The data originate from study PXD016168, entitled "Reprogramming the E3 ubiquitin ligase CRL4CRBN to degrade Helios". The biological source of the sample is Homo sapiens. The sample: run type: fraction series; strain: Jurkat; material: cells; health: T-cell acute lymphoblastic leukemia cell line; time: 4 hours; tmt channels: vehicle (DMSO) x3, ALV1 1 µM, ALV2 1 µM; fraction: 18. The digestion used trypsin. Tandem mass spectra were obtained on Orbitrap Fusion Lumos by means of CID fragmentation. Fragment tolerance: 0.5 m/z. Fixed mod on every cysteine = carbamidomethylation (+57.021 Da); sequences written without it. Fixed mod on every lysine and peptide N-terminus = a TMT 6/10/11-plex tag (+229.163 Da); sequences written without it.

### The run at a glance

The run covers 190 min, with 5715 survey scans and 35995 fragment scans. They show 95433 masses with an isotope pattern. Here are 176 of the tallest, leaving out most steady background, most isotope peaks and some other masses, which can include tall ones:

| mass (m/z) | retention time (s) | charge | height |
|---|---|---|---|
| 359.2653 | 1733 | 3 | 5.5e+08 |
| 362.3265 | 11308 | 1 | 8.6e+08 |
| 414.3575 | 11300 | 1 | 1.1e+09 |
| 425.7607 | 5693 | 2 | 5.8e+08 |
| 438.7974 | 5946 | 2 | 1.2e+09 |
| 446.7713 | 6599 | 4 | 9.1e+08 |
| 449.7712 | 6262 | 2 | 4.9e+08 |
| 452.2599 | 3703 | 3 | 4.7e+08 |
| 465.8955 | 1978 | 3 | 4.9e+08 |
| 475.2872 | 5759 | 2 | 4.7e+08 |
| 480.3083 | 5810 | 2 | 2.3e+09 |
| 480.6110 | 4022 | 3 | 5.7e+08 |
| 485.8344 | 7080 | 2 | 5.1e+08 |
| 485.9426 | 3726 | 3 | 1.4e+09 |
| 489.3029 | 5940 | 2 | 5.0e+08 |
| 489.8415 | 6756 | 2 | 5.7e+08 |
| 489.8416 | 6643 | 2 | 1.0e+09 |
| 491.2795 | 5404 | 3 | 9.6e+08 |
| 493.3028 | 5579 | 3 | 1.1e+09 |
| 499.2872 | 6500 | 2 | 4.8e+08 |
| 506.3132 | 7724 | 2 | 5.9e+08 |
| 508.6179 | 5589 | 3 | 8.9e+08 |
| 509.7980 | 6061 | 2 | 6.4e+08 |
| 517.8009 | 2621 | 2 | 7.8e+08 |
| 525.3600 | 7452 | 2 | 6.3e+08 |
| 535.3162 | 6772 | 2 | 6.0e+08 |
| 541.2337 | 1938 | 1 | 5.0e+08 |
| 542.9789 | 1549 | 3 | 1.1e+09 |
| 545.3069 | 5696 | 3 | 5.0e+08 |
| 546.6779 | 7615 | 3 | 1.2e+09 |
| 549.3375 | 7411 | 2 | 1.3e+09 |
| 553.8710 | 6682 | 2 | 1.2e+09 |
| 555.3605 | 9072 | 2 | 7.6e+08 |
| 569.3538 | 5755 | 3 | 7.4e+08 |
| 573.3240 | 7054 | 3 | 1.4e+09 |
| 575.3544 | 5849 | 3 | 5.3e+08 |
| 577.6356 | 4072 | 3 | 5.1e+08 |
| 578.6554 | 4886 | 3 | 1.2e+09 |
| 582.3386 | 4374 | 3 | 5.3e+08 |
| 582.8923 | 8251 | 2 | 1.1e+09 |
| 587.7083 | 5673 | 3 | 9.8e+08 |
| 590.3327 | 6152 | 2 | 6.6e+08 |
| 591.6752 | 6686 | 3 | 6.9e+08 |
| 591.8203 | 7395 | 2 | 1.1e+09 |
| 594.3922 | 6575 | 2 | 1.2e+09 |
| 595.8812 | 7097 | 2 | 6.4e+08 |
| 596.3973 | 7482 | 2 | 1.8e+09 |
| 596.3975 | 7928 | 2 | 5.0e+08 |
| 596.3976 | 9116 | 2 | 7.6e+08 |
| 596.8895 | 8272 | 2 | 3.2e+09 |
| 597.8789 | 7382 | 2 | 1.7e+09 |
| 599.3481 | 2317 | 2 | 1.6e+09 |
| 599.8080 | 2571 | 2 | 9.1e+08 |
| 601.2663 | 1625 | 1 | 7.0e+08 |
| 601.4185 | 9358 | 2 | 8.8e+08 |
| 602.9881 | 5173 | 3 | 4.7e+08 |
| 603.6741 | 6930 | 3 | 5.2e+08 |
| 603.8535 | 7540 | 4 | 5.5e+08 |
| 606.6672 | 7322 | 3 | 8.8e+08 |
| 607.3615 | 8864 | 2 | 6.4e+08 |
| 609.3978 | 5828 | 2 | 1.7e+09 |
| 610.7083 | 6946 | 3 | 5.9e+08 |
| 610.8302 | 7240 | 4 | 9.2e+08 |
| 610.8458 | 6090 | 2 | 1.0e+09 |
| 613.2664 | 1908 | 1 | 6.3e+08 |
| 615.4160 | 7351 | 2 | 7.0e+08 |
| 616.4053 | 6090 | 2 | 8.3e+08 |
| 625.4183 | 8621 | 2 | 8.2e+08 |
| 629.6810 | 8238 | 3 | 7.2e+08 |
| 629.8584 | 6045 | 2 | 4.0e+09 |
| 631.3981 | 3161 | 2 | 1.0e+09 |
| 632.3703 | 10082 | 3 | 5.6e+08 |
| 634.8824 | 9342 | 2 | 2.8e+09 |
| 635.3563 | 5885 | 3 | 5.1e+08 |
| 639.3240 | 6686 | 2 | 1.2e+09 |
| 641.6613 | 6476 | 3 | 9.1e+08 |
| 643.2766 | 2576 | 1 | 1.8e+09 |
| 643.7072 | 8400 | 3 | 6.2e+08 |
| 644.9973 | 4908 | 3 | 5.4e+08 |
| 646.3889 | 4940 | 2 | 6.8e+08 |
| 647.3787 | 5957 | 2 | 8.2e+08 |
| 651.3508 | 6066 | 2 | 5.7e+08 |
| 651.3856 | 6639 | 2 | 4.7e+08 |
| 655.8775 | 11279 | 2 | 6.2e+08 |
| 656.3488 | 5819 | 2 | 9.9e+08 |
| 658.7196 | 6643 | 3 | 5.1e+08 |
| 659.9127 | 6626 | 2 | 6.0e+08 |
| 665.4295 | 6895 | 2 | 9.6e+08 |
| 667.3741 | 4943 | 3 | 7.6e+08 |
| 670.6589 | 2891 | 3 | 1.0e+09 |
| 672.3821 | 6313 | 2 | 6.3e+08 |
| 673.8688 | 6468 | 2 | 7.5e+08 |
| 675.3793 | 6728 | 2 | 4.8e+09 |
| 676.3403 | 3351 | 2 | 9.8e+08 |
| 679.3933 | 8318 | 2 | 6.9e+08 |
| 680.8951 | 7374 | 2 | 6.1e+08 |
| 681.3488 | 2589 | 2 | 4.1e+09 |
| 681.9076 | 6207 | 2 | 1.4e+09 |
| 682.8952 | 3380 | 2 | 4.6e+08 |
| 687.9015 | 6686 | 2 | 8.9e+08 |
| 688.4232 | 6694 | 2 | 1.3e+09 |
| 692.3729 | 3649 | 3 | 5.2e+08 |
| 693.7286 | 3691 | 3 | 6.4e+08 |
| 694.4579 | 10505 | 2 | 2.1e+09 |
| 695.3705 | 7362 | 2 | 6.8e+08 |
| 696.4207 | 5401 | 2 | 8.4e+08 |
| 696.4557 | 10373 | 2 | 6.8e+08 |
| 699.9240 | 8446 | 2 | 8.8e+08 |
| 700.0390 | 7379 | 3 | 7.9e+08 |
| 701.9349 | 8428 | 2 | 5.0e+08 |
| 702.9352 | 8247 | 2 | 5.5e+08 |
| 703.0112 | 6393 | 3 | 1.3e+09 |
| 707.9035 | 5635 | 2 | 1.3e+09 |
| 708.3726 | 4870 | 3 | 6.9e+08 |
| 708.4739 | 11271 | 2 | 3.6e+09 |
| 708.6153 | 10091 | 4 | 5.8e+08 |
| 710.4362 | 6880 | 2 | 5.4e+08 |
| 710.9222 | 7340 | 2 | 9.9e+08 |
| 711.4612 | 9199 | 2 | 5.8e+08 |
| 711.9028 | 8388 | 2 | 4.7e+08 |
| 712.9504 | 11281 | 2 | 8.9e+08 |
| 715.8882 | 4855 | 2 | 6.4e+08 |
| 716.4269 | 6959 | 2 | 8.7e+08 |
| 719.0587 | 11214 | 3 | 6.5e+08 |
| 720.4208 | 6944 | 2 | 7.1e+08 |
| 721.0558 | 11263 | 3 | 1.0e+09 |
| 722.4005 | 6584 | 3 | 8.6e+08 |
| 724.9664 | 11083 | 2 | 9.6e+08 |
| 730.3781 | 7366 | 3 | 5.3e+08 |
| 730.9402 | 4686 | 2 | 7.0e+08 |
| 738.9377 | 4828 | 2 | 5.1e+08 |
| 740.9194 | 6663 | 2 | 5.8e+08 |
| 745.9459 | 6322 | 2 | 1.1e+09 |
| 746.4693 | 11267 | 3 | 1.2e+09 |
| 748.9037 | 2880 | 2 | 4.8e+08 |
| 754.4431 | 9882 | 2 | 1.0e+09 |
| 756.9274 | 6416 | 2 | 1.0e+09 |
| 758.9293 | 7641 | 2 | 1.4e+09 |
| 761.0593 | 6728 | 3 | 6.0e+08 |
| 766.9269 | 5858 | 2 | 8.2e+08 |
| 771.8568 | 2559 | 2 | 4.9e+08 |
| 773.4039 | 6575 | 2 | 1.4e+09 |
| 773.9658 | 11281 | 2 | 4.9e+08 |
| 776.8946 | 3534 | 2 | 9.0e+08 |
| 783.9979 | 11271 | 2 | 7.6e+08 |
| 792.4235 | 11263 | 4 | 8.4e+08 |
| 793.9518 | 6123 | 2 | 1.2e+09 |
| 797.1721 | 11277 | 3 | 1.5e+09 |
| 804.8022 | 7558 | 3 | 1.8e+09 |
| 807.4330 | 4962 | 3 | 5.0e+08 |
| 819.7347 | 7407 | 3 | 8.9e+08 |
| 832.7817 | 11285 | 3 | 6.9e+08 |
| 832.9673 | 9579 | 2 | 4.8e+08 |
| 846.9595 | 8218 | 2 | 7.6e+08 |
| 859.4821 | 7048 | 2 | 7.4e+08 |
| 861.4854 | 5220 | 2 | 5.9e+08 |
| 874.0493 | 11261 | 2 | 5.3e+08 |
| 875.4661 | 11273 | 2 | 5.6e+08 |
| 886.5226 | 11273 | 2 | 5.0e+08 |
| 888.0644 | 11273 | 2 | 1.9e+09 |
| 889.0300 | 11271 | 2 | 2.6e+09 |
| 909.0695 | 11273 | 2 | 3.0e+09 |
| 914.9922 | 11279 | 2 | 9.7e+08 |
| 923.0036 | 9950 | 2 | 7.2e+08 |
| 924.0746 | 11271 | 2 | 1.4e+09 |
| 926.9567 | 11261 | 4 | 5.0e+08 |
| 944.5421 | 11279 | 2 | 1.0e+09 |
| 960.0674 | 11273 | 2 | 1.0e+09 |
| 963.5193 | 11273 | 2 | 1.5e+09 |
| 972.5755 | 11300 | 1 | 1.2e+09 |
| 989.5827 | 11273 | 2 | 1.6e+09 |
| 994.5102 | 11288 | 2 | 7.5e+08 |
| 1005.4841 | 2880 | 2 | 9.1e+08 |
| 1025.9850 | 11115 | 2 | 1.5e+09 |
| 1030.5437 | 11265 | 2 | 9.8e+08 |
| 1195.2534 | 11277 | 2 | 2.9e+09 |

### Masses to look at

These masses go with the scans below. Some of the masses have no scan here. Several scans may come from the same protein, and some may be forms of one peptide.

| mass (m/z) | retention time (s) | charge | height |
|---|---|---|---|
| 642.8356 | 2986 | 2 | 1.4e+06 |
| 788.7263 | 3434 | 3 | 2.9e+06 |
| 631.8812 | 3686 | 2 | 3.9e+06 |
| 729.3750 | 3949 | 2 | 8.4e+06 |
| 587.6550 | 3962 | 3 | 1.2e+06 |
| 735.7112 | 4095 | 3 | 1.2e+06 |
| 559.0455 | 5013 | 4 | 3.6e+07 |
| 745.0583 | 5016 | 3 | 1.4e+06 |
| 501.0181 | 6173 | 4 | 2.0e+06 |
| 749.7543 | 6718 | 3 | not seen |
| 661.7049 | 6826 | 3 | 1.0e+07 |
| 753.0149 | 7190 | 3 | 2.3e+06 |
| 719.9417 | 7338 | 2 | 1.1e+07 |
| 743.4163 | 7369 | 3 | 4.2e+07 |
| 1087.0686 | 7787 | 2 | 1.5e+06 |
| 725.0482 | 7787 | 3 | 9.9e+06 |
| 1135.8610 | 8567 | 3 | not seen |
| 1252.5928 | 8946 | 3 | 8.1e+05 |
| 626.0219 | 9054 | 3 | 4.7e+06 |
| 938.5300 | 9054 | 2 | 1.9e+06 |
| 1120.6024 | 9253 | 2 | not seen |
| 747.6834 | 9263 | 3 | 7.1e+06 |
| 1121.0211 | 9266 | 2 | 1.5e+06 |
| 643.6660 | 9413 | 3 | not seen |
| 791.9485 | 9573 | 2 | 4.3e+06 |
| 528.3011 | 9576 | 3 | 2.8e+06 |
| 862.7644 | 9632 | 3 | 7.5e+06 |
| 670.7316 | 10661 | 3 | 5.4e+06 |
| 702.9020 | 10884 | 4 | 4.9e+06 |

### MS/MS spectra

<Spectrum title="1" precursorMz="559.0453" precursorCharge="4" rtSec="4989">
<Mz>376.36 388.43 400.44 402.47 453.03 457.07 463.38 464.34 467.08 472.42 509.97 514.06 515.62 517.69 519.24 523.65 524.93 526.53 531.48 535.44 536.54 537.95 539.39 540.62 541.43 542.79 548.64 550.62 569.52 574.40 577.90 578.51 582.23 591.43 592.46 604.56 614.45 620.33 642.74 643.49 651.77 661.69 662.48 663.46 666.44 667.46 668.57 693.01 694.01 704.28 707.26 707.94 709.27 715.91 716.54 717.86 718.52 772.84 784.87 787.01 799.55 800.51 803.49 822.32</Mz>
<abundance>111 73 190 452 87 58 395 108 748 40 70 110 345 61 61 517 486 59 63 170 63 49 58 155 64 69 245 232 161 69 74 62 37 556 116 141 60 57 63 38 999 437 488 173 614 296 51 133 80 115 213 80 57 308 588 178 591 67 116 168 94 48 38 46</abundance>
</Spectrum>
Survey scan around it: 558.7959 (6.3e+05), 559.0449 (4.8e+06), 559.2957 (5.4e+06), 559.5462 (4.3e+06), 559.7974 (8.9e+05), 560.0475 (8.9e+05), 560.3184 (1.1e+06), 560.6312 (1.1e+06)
ID: FSAMHEFQNLHAQSK
Match confidence: 99%
Marked peaks:
- 376.36: y1 +K
- 463.38: y2 +S
- 591.43: y3 +Q
- 662.48: y4 +A
- 799.55: y5 +H
- 400.44: y5^2+
- 514.06: y7^2+ +NL
- 577.90: y8^2+ +Q
- 651.77: y9^2+ +F
- 715.91: y10^2+ +E
- 523.65: y11^3+ +H
- 535.44: b3 +FSA
- 666.44: b4 +M
- 803.49: b5 +H
- 402.47: b5^2+
- 467.08: b6^2+ +E
- 540.62: b7^2+ +F
- 604.56: b8^2+ +Q
- 661.69: b9^2+ +N
- 717.86: b10^2+ +L
- 524.93: b11^3+ +H
- 548.64: b12^3+ +A
- 574.40: y3-NH3
- 536.54: b3 M+1
- 592.46: y3 M+1
- 663.46: y4 M+1
- 667.46: b4 M+1
- 800.51: y5 M+1

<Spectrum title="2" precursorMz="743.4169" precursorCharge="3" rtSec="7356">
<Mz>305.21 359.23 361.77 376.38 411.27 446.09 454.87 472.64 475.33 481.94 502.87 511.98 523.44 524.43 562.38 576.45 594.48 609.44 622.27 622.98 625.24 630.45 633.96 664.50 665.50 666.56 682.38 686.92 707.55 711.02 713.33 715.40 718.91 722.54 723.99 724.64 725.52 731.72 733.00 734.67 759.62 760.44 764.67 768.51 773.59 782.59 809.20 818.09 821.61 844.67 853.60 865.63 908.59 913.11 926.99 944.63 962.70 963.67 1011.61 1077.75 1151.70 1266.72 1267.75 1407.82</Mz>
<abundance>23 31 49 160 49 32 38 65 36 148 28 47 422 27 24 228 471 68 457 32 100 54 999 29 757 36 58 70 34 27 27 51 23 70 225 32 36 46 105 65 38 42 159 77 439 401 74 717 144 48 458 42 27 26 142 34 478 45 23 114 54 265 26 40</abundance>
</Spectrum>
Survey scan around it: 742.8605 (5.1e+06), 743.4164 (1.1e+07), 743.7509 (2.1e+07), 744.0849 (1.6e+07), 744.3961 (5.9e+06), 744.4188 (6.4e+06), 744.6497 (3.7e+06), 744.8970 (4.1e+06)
ID: EIHLVSNEDPTVAAFK
Match confidence: 99%
Marked peaks:
- 376.38: y1 +K
- 523.44: y2 +F
- 594.48: y3 +A
- 665.50: y4 +A
- 764.67: y5 +V
- 865.63: y6 +T
- 962.70: y7 +P
- 481.94: y7^2+
- 1077.75: y8 +D
- 1407.82: y11 +SNE
- 359.23: b1 +E
- 609.44: b3 +IH
- 722.54: b4 +L
- 361.77: b4^2+
- 821.61: b5 +V
- 908.59: b6 +S
- 454.87: b6^2+
- 511.98: b7^2+ +N
- 1151.70: b8 +E
- 1266.72: b9 +D
- 633.96: b9^2+
- 682.38: b10^2+ +P
- 733.00: b11^2+ +T
- 782.59: b12^2+ +V
- 818.09: b13^2+ +A
- 853.60: b14^2+ +A
- 926.99: b15^2+ +F
- 944.63: y7-H2O
- 723.99: b11-H2O^2+
- 773.59: b12-H2O^2+
- 576.45: b8^2+ or y3-H2O
- 625.24: b9-H2O^2+ or b9-NH3^2+
- 524.43: y2 M+1
- 666.56: y4 M+1
- 963.67: y7 M+1
- 1267.75: b9 M+1

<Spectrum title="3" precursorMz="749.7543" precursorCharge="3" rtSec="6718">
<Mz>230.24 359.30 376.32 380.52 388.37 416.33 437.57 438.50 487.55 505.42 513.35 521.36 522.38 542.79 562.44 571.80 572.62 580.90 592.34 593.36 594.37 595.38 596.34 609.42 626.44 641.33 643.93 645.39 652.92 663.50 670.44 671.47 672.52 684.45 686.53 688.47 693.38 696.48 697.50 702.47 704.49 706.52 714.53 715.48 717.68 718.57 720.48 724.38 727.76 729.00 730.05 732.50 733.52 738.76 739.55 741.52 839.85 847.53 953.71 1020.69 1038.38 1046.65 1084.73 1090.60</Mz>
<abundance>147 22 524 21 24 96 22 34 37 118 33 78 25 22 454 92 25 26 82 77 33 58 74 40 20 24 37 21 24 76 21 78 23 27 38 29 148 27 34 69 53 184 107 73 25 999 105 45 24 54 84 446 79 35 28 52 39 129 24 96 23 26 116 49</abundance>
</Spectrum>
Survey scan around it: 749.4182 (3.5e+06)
ID: unknown

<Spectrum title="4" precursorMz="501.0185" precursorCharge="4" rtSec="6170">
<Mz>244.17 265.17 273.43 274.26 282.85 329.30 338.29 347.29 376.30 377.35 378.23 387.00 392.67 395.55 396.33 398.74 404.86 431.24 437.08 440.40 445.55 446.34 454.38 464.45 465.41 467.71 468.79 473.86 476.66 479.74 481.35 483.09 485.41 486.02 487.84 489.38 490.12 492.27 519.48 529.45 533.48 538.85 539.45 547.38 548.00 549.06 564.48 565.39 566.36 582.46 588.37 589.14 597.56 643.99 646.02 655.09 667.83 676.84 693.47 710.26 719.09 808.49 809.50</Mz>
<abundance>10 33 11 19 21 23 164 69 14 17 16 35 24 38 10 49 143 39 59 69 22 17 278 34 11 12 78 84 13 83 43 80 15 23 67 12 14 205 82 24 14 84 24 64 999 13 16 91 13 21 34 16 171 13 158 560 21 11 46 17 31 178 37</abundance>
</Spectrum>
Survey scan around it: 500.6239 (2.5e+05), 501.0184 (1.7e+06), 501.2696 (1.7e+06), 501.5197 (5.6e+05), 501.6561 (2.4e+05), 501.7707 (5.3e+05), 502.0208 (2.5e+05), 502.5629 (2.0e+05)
ID: FSTQDVGTFVQHIHR
Match confidence: 99%
Marked peaks:
- 468.79: y7^2+
- 519.48: y8^2+ +T
- 548.00: y9^2+ +G
- 597.56: y10^2+ +V
- 655.09: y11^2+ +D
- 719.09: y12^2+ +Q
- 479.74: y12^3+
- 464.45: b2 +FS
- 565.39: b3 +T
- 693.47: b4 +Q
- 808.49: b5 +D
- 404.86: b5^2+
- 454.38: b6^2+ +V
- 538.85: y9-H2O^2+
- 646.02: y11-H2O^2+
- 547.38: b3-H2O
- 473.86: b7-H2O^2+ or y12-H2O^3+
- 465.41: b2 M+1
- 566.36: b3 M+1
- 809.50: b5 M+1

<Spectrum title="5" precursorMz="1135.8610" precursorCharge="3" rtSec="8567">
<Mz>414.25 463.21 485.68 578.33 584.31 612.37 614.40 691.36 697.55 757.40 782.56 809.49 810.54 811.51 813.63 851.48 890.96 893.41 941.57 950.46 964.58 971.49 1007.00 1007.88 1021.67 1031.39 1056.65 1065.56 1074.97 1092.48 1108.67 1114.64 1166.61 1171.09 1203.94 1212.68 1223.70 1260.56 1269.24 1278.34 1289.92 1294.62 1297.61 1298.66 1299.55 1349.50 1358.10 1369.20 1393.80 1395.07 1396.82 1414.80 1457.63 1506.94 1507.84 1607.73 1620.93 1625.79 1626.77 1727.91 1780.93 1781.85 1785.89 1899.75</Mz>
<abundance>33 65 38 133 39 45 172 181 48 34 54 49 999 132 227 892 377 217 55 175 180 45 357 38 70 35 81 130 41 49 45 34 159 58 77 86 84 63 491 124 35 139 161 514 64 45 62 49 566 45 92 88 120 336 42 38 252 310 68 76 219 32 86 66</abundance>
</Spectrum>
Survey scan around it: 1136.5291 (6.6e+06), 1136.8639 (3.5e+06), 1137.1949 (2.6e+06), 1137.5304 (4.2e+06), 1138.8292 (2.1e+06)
ID: QQQPVPNSDAVLNCPACMTTLCLDCQR
Match confidence: 99%
Marked peaks:
- 463.21: y3 +CQR
- 578.33: y4 +D
- 691.36: y5 +L
- 851.48: y6 +C
- 964.58: y7 +L
- 1065.56: y8 +T
- 1166.61: y9 +T
- 1297.61: y10 +M
- 1457.63: y11 +C
- 1625.79: y13 +PA
- 813.63: y13^2+
- 1785.89: y14 +C
- 893.41: y14^2+
- 1899.75: y15 +N
- 950.46: y15^2+
- 1007.00: y16^2+ +L
- 1056.65: y17^2+ +V
- 1298.66: y22^2+
- 1396.82: y24^2+ +PV
- 614.40: b3 +QQQ
- 810.54: b5 +PV
- 1021.67: b7 +PN
- 1108.67: b8 +S
- 1223.70: b9 +D
- 612.37: b9^2+
- 1294.62: b10 +A
- 1393.80: b11 +V
- 1506.94: b12 +L
- 1620.93: b13 +N
- 1780.93: b14 +C
- 890.96: b14^2+
- 1171.09: b19^2+
- 1278.34: b21^2+ +TL
- 1414.80: b23^2+ +CL
- 941.57: y15-H2O^2+
- 1212.68: b20-H2O^2+
- 1269.24: b21-H2O^2+
- 782.56: a5
- 811.51: b5 M+1
- 1507.84: b12 M+1
- 1626.77: y13 M+1
- 1781.85: b14 M+1

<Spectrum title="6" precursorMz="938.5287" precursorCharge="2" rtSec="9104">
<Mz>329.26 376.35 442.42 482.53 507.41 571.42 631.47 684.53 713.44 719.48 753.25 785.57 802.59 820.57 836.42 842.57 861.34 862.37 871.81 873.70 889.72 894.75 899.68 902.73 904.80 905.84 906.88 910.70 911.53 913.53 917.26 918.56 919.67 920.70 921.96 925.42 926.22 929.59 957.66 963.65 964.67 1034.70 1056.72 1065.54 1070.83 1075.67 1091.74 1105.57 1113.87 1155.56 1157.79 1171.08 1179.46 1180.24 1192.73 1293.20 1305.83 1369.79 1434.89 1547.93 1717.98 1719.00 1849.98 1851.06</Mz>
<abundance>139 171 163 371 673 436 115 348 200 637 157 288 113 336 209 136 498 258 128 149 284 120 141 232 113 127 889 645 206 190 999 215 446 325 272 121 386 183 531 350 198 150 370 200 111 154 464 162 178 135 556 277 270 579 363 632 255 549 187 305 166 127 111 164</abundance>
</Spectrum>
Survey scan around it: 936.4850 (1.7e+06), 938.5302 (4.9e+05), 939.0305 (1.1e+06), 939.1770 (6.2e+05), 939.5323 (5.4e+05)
ID: VIELTGDVTPDMK
Match confidence: 99%
Marked peaks:
- 376.35: y1 +K
- 507.41: y2 +M
- 719.48: y4 +PD
- 820.57: y5 +T
- 919.67: y6 +V
- 1034.70: y7 +D
- 1091.74: y8 +G
- 1192.73: y9 +T
- 1305.83: y10 +L
- 1434.89: y11 +E
- 1547.93: y12 +I
- 329.26: b1 +V
- 442.42: b2 +I
- 571.42: b3 +E
- 684.53: b4 +L
- 785.57: b5 +T
- 842.57: b6 +G
- 957.66: b7 +D
- 1056.72: b8 +V
- 1157.79: b9 +T
- 1369.79: b11 +PD
- 802.59: y5-H2O
- 929.59: prec-H2O^2+
- 920.70: y6 M+1

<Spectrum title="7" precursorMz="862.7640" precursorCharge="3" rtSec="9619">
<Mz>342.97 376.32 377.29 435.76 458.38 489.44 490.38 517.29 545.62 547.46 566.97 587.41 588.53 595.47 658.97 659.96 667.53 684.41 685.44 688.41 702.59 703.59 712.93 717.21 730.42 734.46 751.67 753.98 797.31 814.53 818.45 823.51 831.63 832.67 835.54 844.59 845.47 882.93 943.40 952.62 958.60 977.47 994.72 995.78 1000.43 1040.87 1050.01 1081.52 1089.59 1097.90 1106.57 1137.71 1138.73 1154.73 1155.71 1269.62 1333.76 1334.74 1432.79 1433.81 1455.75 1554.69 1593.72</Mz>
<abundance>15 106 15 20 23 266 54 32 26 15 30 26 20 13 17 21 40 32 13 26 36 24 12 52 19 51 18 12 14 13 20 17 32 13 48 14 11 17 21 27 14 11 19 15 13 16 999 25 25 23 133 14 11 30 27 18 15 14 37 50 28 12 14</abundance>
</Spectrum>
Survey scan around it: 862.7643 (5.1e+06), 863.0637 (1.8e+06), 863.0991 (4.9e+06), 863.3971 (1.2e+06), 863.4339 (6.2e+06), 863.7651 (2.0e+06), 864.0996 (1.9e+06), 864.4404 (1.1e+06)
ID: MQQLNNMDEVCYENVLK
Match confidence: 99%
Marked peaks:
- 376.32: y1 +K
- 489.44: y2 +L
- 702.59: y4 +NV
- 831.63: y5 +E
- 1154.73: y7 +CY
- 1089.59: b7
- 1333.76: b9 +DE
- 667.53: b9^2+
- 1432.79: b10 +V
- 717.21: b10^2+
- 377.29: y1 M+1
- 490.38: y2 M+1
- 832.67: y5 M+1
- 1155.71: y7 M+1
- 1334.74: b9 M+1

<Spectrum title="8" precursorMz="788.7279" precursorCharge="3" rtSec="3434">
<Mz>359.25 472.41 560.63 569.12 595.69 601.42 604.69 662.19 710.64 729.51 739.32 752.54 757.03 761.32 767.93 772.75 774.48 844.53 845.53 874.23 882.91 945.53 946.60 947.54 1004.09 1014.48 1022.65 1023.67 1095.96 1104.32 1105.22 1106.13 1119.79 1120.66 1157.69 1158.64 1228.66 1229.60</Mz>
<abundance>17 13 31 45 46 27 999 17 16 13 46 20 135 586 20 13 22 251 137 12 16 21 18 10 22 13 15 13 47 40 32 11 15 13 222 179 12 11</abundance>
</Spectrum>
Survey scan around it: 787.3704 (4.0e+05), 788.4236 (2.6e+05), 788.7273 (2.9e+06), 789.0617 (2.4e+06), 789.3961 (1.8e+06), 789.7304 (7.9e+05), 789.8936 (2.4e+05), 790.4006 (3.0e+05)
ID: ELEQDTPDAPPRPTSYYR
Match confidence: 99%
Marked peaks:
- 569.12: y9^2+
- 604.69: y10^2+ +A
- 761.32: y13^2+ +TPD
- 359.25: b1 +E
- 472.41: b2 +L
- 601.42: b3 +E
- 729.51: b4 +Q
- 844.53: b5 +D
- 945.53: b6 +T
- 1157.69: b8 +PD
- 1228.66: b9 +A
- 845.53: b5 M+1
- 1158.64: b8 M+1
- 1229.60: b9 M+1

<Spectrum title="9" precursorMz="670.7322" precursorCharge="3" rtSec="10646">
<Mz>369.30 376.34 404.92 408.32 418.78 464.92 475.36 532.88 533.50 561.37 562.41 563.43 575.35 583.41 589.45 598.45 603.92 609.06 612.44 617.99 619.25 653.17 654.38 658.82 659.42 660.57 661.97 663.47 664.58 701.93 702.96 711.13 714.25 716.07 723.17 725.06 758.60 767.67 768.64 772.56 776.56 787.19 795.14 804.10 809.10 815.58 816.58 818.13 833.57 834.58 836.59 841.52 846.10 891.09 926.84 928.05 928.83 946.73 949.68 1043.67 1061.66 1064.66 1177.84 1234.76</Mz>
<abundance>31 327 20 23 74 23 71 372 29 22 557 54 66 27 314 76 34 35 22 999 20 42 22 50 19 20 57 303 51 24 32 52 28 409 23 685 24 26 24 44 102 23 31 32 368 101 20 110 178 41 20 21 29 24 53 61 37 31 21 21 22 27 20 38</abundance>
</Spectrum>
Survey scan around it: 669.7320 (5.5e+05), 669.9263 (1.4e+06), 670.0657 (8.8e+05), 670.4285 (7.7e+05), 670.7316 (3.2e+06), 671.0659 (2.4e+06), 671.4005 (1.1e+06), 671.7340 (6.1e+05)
ID: LHEQVLDLGLTWK
Match confidence: 99%
Marked peaks:
- 376.34: y1 +K
- 562.41: y2 +W
- 663.47: y3 +T
- 776.56: y4 +L
- 833.57: y5 +G
- 946.73: y6 +L
- 1061.66: y7 +D
- 369.30: b4^2+
- 836.59: b5 +V
- 418.78: b5^2+
- 949.68: b6 +L
- 475.36: b6^2+
- 1064.66: b7 +D
- 532.88: b7^2+
- 1177.84: b8 +L
- 589.45: b8^2+
- 1234.76: b9 +G
- 617.99: b9^2+
- 725.06: b11^2+ +LT
- 818.13: b12^2+ +W
- 758.60: y4-H2O
- 815.58: y5-H2O
- 1043.67: y7-H2O
- 716.07: b11-H2O^2+
- 809.10: b12-H2O^2+
- 563.43: y2 M+1
- 664.58: y3 M+1

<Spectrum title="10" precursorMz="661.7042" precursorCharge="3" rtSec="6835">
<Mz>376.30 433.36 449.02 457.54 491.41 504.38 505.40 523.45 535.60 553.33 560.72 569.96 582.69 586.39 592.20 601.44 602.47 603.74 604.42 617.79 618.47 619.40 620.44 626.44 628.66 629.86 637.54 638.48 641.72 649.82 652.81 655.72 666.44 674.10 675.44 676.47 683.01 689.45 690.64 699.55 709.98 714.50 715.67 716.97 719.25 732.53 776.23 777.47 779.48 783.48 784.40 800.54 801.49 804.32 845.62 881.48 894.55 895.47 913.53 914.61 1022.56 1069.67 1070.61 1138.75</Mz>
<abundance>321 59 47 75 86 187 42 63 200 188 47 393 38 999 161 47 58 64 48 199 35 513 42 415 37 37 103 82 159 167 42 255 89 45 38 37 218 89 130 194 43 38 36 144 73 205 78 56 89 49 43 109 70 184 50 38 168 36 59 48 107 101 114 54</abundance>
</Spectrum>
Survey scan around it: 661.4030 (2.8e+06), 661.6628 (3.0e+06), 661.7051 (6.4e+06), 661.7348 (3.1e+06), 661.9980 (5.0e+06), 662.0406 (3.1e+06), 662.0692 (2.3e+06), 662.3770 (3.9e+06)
ID: CPVPPTQELLDQK
Match confidence: 99%
Marked peaks:
- 376.30: y1 +K
- 504.38: y2 +Q
- 619.40: y3 +D
- 732.53: y4 +L
- 845.62: y5 +L
- 699.55: y10^2+
- 586.39: b3 +CPV
- 881.48: b6 +PPT
- 1138.75: b8 +QE
- 569.96: b8^2+
- 626.44: b9^2+ +L
- 683.01: b10^2+ +L
- 804.32: b12^2+ +DQ
- 601.44: y3-H2O
- 714.50: y4-H2O
- 690.64: y10-H2O^2+
- 655.72: prec-H2O^3+
- 620.44: y3 M+1

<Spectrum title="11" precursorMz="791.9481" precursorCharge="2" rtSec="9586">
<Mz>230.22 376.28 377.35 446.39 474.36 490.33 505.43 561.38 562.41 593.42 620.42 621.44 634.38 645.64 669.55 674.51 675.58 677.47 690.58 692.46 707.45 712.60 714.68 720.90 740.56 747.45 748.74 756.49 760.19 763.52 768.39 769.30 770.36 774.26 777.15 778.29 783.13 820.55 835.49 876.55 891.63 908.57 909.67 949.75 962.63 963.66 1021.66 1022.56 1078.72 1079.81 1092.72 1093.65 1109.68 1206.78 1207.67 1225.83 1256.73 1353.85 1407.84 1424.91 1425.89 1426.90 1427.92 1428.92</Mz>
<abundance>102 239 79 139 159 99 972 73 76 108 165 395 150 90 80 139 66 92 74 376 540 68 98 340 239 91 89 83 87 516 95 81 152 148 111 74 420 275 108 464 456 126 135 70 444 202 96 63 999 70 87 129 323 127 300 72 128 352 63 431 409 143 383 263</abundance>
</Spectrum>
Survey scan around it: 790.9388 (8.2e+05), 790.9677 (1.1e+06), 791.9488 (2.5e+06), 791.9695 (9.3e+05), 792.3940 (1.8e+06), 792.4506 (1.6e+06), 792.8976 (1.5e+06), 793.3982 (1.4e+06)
ID: PFFAAISDEK
Match confidence: 99%
Marked peaks:
- 376.28: y1 +K
- 505.43: y2 +E
- 620.42: y3 +D
- 707.45: y4 +S
- 820.55: y5 +I
- 891.63: y6 +A
- 962.63: y7 +A
- 1109.68: y8 +F
- 1256.73: y9 +F
- 474.36: b2 +PF
- 621.44: b3 +F
- 692.46: b4 +A
- 763.52: b5 +A
- 876.55: b6 +I
- 963.66: b7 +S
- 1078.72: b8 +D
- 1207.67: b9 +E
- 1092.72: y8-NH3
- 674.51: b4-H2O
- 446.39: a2
- 593.42: a3
- 783.13: prec-H2O^2+
- 377.35: y1 M+1
- 675.58: b4-H2O M+1
- 1079.81: b8 M+1

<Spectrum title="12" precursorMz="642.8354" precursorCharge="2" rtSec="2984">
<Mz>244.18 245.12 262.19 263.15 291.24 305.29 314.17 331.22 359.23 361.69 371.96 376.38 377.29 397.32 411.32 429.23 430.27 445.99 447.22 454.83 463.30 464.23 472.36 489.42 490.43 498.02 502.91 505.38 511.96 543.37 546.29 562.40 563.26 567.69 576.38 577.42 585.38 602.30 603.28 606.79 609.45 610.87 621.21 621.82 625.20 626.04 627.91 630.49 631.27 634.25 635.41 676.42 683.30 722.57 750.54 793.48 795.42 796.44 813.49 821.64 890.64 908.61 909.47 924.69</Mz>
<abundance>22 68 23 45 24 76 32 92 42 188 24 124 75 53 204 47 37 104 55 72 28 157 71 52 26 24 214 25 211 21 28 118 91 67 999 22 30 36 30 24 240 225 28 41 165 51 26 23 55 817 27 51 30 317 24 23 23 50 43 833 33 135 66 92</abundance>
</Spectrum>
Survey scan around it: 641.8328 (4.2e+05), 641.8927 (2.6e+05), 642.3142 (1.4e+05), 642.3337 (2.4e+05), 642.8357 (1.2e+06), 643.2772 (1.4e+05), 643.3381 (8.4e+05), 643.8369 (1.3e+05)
Compared with scan 2, this peptide measures about 943.57 Da lighter. Shared peaks include scan 2's b3, b4, b5, b6 and b7^2+. Shifted by that mass: scan 2's y11 to 464.23 (y4 here).
ID: EIHLVSNED
Match confidence: 99%
Marked peaks:
- 263.15: y2 +ED
- 464.23: y4 +SN
- 563.26: y5 +V
- 676.42: y6 +L
- 813.49: y7 +H
- 472.36: b2 +EI
- 609.45: b3 +H
- 722.57: b4 +L
- 821.64: b5 +V
- 411.32: b5^2+
- 908.61: b6 +S
- 511.96: b7^2+ +N
- 576.38: b8^2+ +E
- 245.12: y2-H2O
- 546.29: y5-NH3
- 795.42: y7-H2O
- 796.44: y7-NH3
- 890.64: b6-H2O
- 331.22: a1
- 634.25: prec-H2O^2+

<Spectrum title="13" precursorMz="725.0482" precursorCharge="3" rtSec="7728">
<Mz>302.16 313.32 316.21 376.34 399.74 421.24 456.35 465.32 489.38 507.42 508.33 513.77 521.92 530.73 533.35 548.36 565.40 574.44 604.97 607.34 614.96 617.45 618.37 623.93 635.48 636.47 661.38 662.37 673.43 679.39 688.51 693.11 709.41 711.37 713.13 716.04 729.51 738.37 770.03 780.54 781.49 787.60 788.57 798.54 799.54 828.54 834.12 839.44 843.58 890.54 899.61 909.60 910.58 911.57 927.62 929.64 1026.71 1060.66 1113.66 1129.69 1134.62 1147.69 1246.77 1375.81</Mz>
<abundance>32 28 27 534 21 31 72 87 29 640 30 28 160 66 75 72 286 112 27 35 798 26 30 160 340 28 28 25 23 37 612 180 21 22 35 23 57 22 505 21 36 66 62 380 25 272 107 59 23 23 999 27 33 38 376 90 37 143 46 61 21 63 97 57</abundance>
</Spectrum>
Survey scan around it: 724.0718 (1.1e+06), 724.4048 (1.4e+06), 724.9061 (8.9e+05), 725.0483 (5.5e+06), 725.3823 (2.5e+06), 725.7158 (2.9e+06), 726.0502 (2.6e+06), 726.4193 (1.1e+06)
ID: SSEPVVTMSVEYQMK
Match confidence: 99%
Marked peaks:
- 376.34: y1 +K
- 507.42: y2 +M
- 635.48: y3 +Q
- 798.54: y4 +Y
- 927.62: y5 +E
- 1026.71: y6 +V
- 1113.66: y7 +S
- 673.43: y9^2+ +TM
- 533.35: b3 +SSE
- 729.51: b5 +PV
- 828.54: b6 +V
- 929.64: b7 +T
- 465.32: b7^2+
- 1060.66: b8 +M
- 1147.69: b9 +S
- 574.44: b9^2+
- 1246.77: b10 +V
- 623.93: b10^2+
- 1375.81: b11 +E
- 688.51: b11^2+
- 770.03: b12^2+ +Y
- 834.12: b13^2+ +Q
- 899.61: b14^2+ +M
- 489.38: y2-H2O
- 617.45: y3-H2O
- 780.54: y4-H2O
- 781.49: y4-NH3
- 909.60: y5-H2O
- 910.58: y5-NH3
- 911.57: b7-H2O
- 456.35: b7-H2O^2+
- 521.92: b8-H2O^2+
- 1129.69: b9-H2O
- 565.40: b9-H2O^2+
- 614.96: b10-H2O^2+
- 679.39: b11-H2O^2+
- 890.54: b14-H2O^2+
- 508.33: y2 M+1
- 636.47: y3 M+1
- 799.54: y4 M+1

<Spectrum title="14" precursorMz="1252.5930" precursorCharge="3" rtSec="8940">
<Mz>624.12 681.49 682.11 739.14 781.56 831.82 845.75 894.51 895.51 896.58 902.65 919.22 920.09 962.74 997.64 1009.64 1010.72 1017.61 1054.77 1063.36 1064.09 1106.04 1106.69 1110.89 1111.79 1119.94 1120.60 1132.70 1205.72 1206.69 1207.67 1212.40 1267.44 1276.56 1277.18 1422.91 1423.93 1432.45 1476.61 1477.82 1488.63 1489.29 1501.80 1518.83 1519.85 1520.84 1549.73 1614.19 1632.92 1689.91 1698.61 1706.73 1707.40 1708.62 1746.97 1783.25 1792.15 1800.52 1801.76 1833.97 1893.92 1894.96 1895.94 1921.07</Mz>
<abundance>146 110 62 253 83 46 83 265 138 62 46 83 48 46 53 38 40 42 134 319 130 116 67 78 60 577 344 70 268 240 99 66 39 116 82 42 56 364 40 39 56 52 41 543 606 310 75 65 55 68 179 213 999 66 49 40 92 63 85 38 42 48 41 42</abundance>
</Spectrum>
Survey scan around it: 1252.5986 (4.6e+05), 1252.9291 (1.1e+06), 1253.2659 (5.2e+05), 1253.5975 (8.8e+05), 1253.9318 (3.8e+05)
ID: NGEEN[+0.9840]KDDDNVFSSNLPSEPVDISTAMSER
Match confidence: 40%
Also possible: N[+0.9840]GEENKDDDNVFSSNLPSEPVDISTAMSER - 35%
Marked peaks, assuming the first:
- 781.56: y7
- 894.51: y8 +I
- 1009.64: y9 +D
- 1205.72: y11 +PV
- 1518.83: y14 +PSE
- 1706.73: y29^2+
- 624.12: b7^2+
- 681.49: b8^2+ +D
- 1476.61: b9 +D
- 739.14: b9^2+
- 1689.91: b11 +NV
- 845.75: b11^2+
- 919.22: b12^2+ +F
- 962.74: b13^2+ +S
- 1063.36: b15^2+ +SN
- 1119.94: b16^2+ +L
- 1276.56: b19^2+ +PSE
- 1488.63: b23^2+
- 1501.80: y14-NH3
- 1422.91: b22-H2O^2+
- 895.51: y8 M+1
- 1206.69: y11 M+1
- 1519.85: y14 M+1

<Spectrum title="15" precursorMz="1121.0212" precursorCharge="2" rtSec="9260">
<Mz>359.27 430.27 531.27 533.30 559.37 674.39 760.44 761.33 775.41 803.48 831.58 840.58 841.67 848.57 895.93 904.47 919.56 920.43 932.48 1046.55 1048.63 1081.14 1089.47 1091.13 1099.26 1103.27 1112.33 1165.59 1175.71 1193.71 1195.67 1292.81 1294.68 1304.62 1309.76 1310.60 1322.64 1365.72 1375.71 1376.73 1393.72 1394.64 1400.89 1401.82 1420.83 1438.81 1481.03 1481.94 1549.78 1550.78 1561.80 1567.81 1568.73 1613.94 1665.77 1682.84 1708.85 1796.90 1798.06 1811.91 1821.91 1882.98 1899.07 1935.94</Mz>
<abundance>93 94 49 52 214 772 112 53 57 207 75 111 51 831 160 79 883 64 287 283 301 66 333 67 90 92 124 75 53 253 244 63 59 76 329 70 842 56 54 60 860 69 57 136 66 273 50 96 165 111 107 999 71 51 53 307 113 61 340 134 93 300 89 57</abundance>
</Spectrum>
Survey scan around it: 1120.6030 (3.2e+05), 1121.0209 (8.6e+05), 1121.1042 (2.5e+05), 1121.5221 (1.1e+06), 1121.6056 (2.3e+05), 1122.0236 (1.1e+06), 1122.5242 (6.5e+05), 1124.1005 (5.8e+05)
ID: EAEDEENFEAPAFLNMR
Match confidence: 99%
Marked peaks:
- 533.30: y4
- 848.57: y7 +PAF
- 919.56: y8 +A
- 1048.63: y9 +E
- 1195.67: y10 +F
- 1309.76: y11 +N
- 1438.81: y12 +E
- 1567.81: y13 +E
- 1682.84: y14 +D
- 1811.91: y15 +E
- 1882.98: y16 +A
- 359.27: b1 +E
- 430.27: b2 +A
- 559.37: b3 +E
- 674.39: b4 +D
- 803.48: b5 +E
- 932.48: b6 +E
- 1046.55: b7 +N
- 1193.71: b8 +F
- 1322.64: b9 +E
- 1393.72: b10 +A
- 1561.80: b12 +PA
- 1708.85: b13 +F
- 1821.91: b14 +L
- 1935.94: b15 +N
- 831.58: y7-NH3
- 1292.81: y11-NH3
- 1420.83: y12-H2O
- 1549.78: y13-H2O
- 1665.77: y14-NH3
- 1175.71: b8-H2O
- 1304.62: b9-H2O
- 1375.71: b10-H2O
- 1376.73: b10-NH3
- 531.27: a3
- 904.47: a6
- 1165.59: a8
- 1294.68: a9
- 1365.72: a10
- 1112.33: prec-H2O^2+
- 920.43: y8 M+1
- 1310.60: y11 M+1
- 1394.64: b10 M+1
- 1568.73: y13 M+1

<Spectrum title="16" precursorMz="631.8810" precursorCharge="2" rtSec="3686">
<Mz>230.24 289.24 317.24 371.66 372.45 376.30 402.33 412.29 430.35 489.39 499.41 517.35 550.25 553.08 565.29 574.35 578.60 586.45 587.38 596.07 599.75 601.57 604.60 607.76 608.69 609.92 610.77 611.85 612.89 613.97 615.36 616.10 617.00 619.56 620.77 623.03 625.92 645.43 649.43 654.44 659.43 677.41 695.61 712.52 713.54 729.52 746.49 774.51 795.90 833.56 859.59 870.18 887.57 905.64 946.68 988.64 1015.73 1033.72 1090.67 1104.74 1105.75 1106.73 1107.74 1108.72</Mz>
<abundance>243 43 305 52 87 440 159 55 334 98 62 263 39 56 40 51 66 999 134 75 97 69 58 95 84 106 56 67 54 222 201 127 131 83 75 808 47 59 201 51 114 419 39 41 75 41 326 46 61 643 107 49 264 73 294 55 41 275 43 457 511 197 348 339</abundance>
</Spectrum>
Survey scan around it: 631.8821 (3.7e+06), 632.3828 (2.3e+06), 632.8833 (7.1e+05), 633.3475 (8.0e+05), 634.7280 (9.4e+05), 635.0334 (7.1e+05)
ID: SISCPLK
Match confidence: 99%
Marked peaks:
- 376.30: y1 +K
- 586.45: y3 +PL
- 746.49: y4 +C
- 833.56: y5 +S
- 946.68: y6 +I
- 317.24: b1 +S
- 430.35: b2 +I
- 517.35: b3 +S
- 677.41: b4 +C
- 774.51: b5 +P
- 887.57: b6 +L
- 729.52: y4-NH3
- 412.29: b2-H2O
- 499.41: b3-H2O
- 659.43: b4-H2O
- 289.24: a1
- 402.33: a2
- 649.43: a4
- 489.39: y2 or a3
- 623.03: prec-H2O^2+
- 587.38: y3 M+1

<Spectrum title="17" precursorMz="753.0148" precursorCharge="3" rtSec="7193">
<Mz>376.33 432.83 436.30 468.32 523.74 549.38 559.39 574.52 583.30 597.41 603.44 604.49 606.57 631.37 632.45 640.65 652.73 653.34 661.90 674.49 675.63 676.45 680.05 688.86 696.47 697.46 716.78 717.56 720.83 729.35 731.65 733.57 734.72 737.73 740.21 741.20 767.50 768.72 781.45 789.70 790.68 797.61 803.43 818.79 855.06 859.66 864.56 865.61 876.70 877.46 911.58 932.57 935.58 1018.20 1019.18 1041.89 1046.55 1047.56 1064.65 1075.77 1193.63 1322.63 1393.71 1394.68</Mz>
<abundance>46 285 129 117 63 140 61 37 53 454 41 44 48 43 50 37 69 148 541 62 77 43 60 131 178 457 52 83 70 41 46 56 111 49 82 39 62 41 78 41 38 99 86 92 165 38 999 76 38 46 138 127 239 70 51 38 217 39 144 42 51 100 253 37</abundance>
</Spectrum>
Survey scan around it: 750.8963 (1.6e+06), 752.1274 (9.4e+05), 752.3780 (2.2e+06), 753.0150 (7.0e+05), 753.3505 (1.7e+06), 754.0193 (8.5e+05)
Against scan 15, the neutral mass is about 15.99 Da heavier. The peaks in common include scan 15's b3, b4, b5, b6, b7, b8, b9 and b10. Moved by the same mass: scan 15's y4 to 549.38, y7 to 864.56, y8 to 935.58, y9 to 1064.65.
ID: EAEDEENFEAPAFLNM[+15.9949]R
Match confidence: 99%
Marked peaks:
- 436.30: y3 +NM[+15.9949]R
- 549.38: y4 +L
- 696.47: y5 +F
- 767.50: y6 +A
- 864.56: y7 +P
- 432.83: y7^2+
- 935.58: y8 +A
- 468.32: y8^2+
- 1064.65: y9 +E
- 606.57: y10^2+ +F
- 559.39: b3 +EAE
- 674.49: b4 +D
- 803.43: b5 +E
- 932.57: b6 +E
- 1046.55: b7 +N
- 1193.63: b8 +F
- 597.41: b8^2+
- 1322.63: b9 +E
- 661.90: b9^2+
- 1393.71: b10 +A
- 697.46: b10^2+
- 781.45: b12^2+ +PA
- 855.06: b13^2+ +F
- 911.58: b14^2+ +L
- 865.61: y7 M+1
- 1394.68: b10 M+1

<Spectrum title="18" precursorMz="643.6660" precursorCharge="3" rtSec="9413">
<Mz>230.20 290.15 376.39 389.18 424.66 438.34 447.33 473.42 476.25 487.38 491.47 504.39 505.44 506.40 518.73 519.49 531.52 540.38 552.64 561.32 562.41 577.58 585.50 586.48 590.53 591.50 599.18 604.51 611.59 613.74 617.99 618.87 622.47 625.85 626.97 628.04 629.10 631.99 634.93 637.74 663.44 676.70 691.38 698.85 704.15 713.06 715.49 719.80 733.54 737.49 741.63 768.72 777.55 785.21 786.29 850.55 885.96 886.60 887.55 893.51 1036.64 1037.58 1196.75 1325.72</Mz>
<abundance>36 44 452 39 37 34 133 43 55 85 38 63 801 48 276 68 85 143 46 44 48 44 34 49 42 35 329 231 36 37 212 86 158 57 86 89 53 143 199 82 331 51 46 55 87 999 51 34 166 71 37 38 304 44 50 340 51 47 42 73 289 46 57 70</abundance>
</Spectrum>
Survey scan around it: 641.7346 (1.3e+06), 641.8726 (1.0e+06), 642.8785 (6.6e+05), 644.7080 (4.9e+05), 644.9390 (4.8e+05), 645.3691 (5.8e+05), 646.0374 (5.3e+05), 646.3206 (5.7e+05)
ID: TN[+0.9840]GSFLWCEVEK
Match confidence: 95%
Marked peaks:
- 376.39: y1 +K
- 505.44: y2 +E
- 604.51: y3 +V
- 733.54: y4 +E
- 893.51: y5 +C
- 447.33: y5^2+
- 540.38: y6^2+ +W
- 737.49: b5
- 850.55: b6 +L
- 1036.64: b7 +W
- 518.73: b7^2+
- 1196.75: b8 +C
- 599.18: b8^2+
- 1325.72: b9 +E
- 663.44: b9^2+
- 713.06: b10^2+ +V
- 777.55: b11^2+ +E
- 487.38: y2-H2O
- 586.48: y3-H2O
- 715.49: y4-H2O
- 531.52: y6-H2O^2+
- 704.15: b10-H2O^2+
- 562.41: a4
- 637.74: prec-H2O^3+
- 506.40: y2 M+1
- 1037.58: b7 M+1

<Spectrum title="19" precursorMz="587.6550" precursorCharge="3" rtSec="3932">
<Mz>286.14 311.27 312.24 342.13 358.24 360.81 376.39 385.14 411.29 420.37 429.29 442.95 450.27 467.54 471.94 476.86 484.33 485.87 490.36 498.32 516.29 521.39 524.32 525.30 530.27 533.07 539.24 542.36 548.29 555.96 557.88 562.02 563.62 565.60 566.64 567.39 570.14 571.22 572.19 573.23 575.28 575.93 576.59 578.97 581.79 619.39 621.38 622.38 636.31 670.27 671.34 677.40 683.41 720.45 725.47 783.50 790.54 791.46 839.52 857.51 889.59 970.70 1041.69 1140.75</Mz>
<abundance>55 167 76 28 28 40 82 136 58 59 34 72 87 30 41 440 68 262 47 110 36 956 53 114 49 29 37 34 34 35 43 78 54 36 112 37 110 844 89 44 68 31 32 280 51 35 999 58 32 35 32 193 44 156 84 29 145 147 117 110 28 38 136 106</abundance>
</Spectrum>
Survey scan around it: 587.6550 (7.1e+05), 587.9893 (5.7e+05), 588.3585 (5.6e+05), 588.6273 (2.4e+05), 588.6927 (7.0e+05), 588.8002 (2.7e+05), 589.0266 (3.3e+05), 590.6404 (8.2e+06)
ID: QPDLSSIAVPPDHR
Match confidence: 99%
Marked peaks:
- 524.32: y4
- 621.38: y5 +P
- 311.27: y5^2+
- 720.45: y6 +V
- 791.46: y7 +A
- 358.24: b1 +Q
- 683.41: b4 +PDL
- 857.51: b6 +SS
- 970.70: b7 +I
- 485.87: b7^2+
- 1041.69: b8 +A
- 521.39: b8^2+
- 1140.75: b9 +V
- 571.22: b9^2+
- 619.39: b10^2+ +P
- 725.47: b12^2+ +PD
- 839.52: b6-H2O
- 476.86: b7-H2O^2+
- 542.36: a3
- 622.38: y5 M+1

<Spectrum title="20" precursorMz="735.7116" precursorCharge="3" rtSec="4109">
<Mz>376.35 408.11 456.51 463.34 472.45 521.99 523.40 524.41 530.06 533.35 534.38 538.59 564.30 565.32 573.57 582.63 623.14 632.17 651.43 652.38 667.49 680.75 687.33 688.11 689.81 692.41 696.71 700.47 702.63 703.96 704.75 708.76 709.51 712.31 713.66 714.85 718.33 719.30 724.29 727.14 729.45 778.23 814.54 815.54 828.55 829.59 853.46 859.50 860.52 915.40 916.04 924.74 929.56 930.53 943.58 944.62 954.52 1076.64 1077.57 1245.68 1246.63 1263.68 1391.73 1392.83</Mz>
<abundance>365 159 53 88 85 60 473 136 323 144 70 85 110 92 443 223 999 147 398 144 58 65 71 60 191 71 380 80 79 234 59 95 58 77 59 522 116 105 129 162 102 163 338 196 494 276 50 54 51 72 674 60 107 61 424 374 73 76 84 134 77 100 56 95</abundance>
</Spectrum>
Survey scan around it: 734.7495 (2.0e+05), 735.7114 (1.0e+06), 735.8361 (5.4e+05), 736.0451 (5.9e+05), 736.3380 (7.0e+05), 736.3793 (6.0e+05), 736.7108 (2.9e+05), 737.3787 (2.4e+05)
Against scan 13, the neutral mass is about 31.99 Da heavier. Shared peaks include that scan's b3, b5, b6, b7 and y1. Shifted by that mass, divided by the ion's charge: scan 13's b14^2+ to 915.40, y9^2+ to 689.81.
ID: SSEPVVTM[+15.9949]SVEYQM[+15.9949]K
Match confidence: 99%
Marked peaks:
- 376.35: y1 +K
- 523.40: y2 +M[+15.9949]
- 651.43: y3 +Q
- 814.54: y4 +Y
- 943.58: y5 +E
- 472.45: y5^2+
- 521.99: y6^2+ +V
- 689.81: y9^2+ +TM[+15.9949]S
- 533.35: b3 +SSE
- 729.45: b5 +PV
- 828.55: b6 +V
- 929.56: b7 +T
- 1076.64: b8 +M[+15.9949]
- 582.63: b9^2+ +S
- 632.17: b10^2+ +V
- 1391.73: b11 +E
- 696.71: b11^2+
- 778.23: b12^2+ +Y
- 915.40: b14^2+ +QM[+15.9949]
- 456.51: b7-H2O^2+
- 530.06: b8-H2O^2+
- 573.57: b9-H2O^2+
- 623.14: b10-H2O^2+
- 687.33: b11-H2O^2+
- 524.41: y2 M+1
- 652.38: y3 M+1
- 815.54: y4 M+1
- 829.59: b6 M+1
- 930.53: b7 M+1

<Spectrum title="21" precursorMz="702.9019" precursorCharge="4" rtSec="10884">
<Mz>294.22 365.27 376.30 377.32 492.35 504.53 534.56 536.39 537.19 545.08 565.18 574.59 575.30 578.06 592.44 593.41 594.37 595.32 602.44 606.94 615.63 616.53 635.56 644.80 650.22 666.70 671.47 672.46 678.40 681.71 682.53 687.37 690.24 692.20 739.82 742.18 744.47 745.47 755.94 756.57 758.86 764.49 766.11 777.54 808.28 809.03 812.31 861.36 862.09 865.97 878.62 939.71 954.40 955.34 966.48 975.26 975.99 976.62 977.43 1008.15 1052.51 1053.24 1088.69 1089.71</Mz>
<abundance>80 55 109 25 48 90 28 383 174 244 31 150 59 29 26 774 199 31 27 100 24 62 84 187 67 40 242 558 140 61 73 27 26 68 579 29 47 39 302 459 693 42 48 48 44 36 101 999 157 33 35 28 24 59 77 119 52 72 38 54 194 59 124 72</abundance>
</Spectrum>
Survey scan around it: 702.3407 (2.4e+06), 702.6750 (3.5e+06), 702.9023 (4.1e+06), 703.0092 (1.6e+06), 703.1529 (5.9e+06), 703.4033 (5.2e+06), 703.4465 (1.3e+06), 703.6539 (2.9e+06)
ID: HPPHTELLDLQPLPITALGCK
Match confidence: 99%
Marked peaks:
- 376.30: y1 +K
- 536.39: y2 +C
- 593.41: y3 +G
- 777.54: y5 +AL
- 878.62: y6 +T
- 1088.69: y8 +PI
- 545.08: y8^2+
- 650.22: y10^2+ +PL
- 635.56: b9^2+
- 755.94: b11^2+ +LQ
- 504.53: b11^3+
- 861.36: b13^2+ +PL
- 574.59: b13^3+
- 606.94: b14^3+ +P
- 644.80: b15^3+ +I
- 678.40: b16^3+ +T
- 1052.51: b17^2+ +A
- 739.82: b18^3+ +L
- 758.86: b19^3+ +G
- 377.32: y1 M+1
- 537.19: y2 M+1
- 594.37: y3 M+1
- 1089.71: y8 M+1

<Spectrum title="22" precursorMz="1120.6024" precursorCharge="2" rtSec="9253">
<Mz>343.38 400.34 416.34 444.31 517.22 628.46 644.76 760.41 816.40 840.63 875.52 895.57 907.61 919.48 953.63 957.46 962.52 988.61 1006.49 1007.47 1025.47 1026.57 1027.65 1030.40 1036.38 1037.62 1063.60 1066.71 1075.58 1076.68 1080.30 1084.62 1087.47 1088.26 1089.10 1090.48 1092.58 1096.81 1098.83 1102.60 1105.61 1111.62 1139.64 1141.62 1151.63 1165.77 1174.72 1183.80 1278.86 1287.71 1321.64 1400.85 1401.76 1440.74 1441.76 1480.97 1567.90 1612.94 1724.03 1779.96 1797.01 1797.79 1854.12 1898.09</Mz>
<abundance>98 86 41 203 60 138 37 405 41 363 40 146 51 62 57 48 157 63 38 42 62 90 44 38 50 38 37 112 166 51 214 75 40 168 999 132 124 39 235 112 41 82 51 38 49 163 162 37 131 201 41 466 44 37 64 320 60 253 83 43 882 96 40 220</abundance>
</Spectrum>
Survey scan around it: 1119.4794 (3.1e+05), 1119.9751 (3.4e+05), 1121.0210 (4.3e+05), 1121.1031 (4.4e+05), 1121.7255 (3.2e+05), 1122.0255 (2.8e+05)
ID: LTPSPDIIVLSDNEASSPR
Match confidence: 99%
Marked peaks:
- 760.41: y7
- 875.52: y8 +D
- 962.52: y9 +S
- 1075.58: y10 +L
- 1174.72: y11 +V
- 1287.71: y12 +I
- 1400.85: y13 +I
- 1612.94: y15 +PD
- 1797.01: y17 +PS
- 1898.09: y18 +T
- 343.38: b1 +L
- 444.31: b2 +T
- 628.46: b4 +PS
- 840.63: b6 +PD
- 953.63: b7 +I
- 1066.71: b8 +I
- 1165.77: b9 +V
- 1278.86: b10 +L
- 1480.97: b12 +SD
- 1724.03: b14 +NE
- 1779.96: y17-NH3
- 416.34: a2
- 1854.12: a16
- 1111.62: prec-H2O^2+
- 1076.68: y10 M+1
- 1401.76: y13 M+1

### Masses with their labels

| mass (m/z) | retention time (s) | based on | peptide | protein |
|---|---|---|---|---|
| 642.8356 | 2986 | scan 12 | EIHLVSNED | PARP9 |
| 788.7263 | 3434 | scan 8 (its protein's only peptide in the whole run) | ELEQDTPDAPPRPTSYYR | BRPF1 (rests on one peptide) |
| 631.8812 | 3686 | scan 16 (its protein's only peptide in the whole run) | SISCPLK | GPATCH2 (rests on one peptide) |
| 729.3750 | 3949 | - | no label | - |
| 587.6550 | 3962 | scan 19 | QPDLSSIAVPPDHR | MGAT1 |
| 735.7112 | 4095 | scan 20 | SSEPVVTM[+15.9949]SVEYQM[+15.9949]K | SON |
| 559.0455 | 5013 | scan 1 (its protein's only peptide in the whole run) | FSAMHEFQNLHAQSK | GYS1 (rests on one peptide) |
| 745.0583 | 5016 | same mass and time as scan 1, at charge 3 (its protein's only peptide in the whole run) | FSAMHEFQNLHAQSK | GYS1 (rests on one peptide) |
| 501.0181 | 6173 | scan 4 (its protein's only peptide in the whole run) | FSTQDVGTFVQHIHR | ZNF518A (rests on one peptide) |
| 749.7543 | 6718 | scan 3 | no label | - |
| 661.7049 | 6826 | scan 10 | CPVPPTQELLDQK | PARP9 |
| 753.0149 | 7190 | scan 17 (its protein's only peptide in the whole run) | EAEDEENFEAPAFLNM[+15.9949]R | CDCA2 (rests on one peptide) |
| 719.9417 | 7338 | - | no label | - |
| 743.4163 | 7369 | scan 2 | EIHLVSNEDPTVAAFK | PARP9 |
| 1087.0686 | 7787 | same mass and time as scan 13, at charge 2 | SSEPVVTMSVEYQMK | SON |
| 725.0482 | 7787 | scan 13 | SSEPVVTMSVEYQMK | SON |
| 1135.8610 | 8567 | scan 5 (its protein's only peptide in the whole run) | QQQPVPNSDAVLNCPACMTTLCLDCQR | EAPP (rests on one peptide) |
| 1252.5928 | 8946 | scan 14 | NGEEN[+0.9840]KDDDNVFSSNLPSEPVDISTAMSER (only a guess) | SON, if the peptide is right |
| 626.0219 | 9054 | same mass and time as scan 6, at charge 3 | VIELTGDVTPDMK | ASCC3 |
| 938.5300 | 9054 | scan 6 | VIELTGDVTPDMK | ASCC3 |
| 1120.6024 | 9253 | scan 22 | LTPSPDIIVLSDNEASSPR | GATAD2B |
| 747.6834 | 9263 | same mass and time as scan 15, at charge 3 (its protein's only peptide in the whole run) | EAEDEENFEAPAFLNMR | CDCA2 (rests on one peptide) |
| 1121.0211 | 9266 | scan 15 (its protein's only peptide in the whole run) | EAEDEENFEAPAFLNMR | CDCA2 (rests on one peptide) |
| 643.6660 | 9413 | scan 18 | TN[+0.9840]GSFLWCEVEK | ASCC3 |
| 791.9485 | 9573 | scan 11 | PFFAAISDEK | HEATR1 |
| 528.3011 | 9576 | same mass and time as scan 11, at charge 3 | PFFAAISDEK | HEATR1 |
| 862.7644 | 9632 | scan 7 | MQQLNNMDEVCYENVLK | ASCC3 |
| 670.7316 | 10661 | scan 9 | LHEQVLDLGLTWK | ASCC3 |
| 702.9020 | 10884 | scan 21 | HPPHTELLDLQPLPITALGCK | ASCC3 |

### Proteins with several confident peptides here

- Scans 2, 10 and 12: 3 peptides of Protein mono-ADP-ribosyltransferase PARP9 (PARP9, Q8IXQ6). These scans cover residues 274-289 and 646-658 of its 854 residues.
- Scans 6, 7, 9, 18 and 21: 5 peptides of Activating signal cointegrator 1 complex subunit 3 (ASCC3, Q8N3C0). These scans cover residues 36-48, 218-229, 694-710, 1296-1316 and 1404-1416 of its 2202 residues.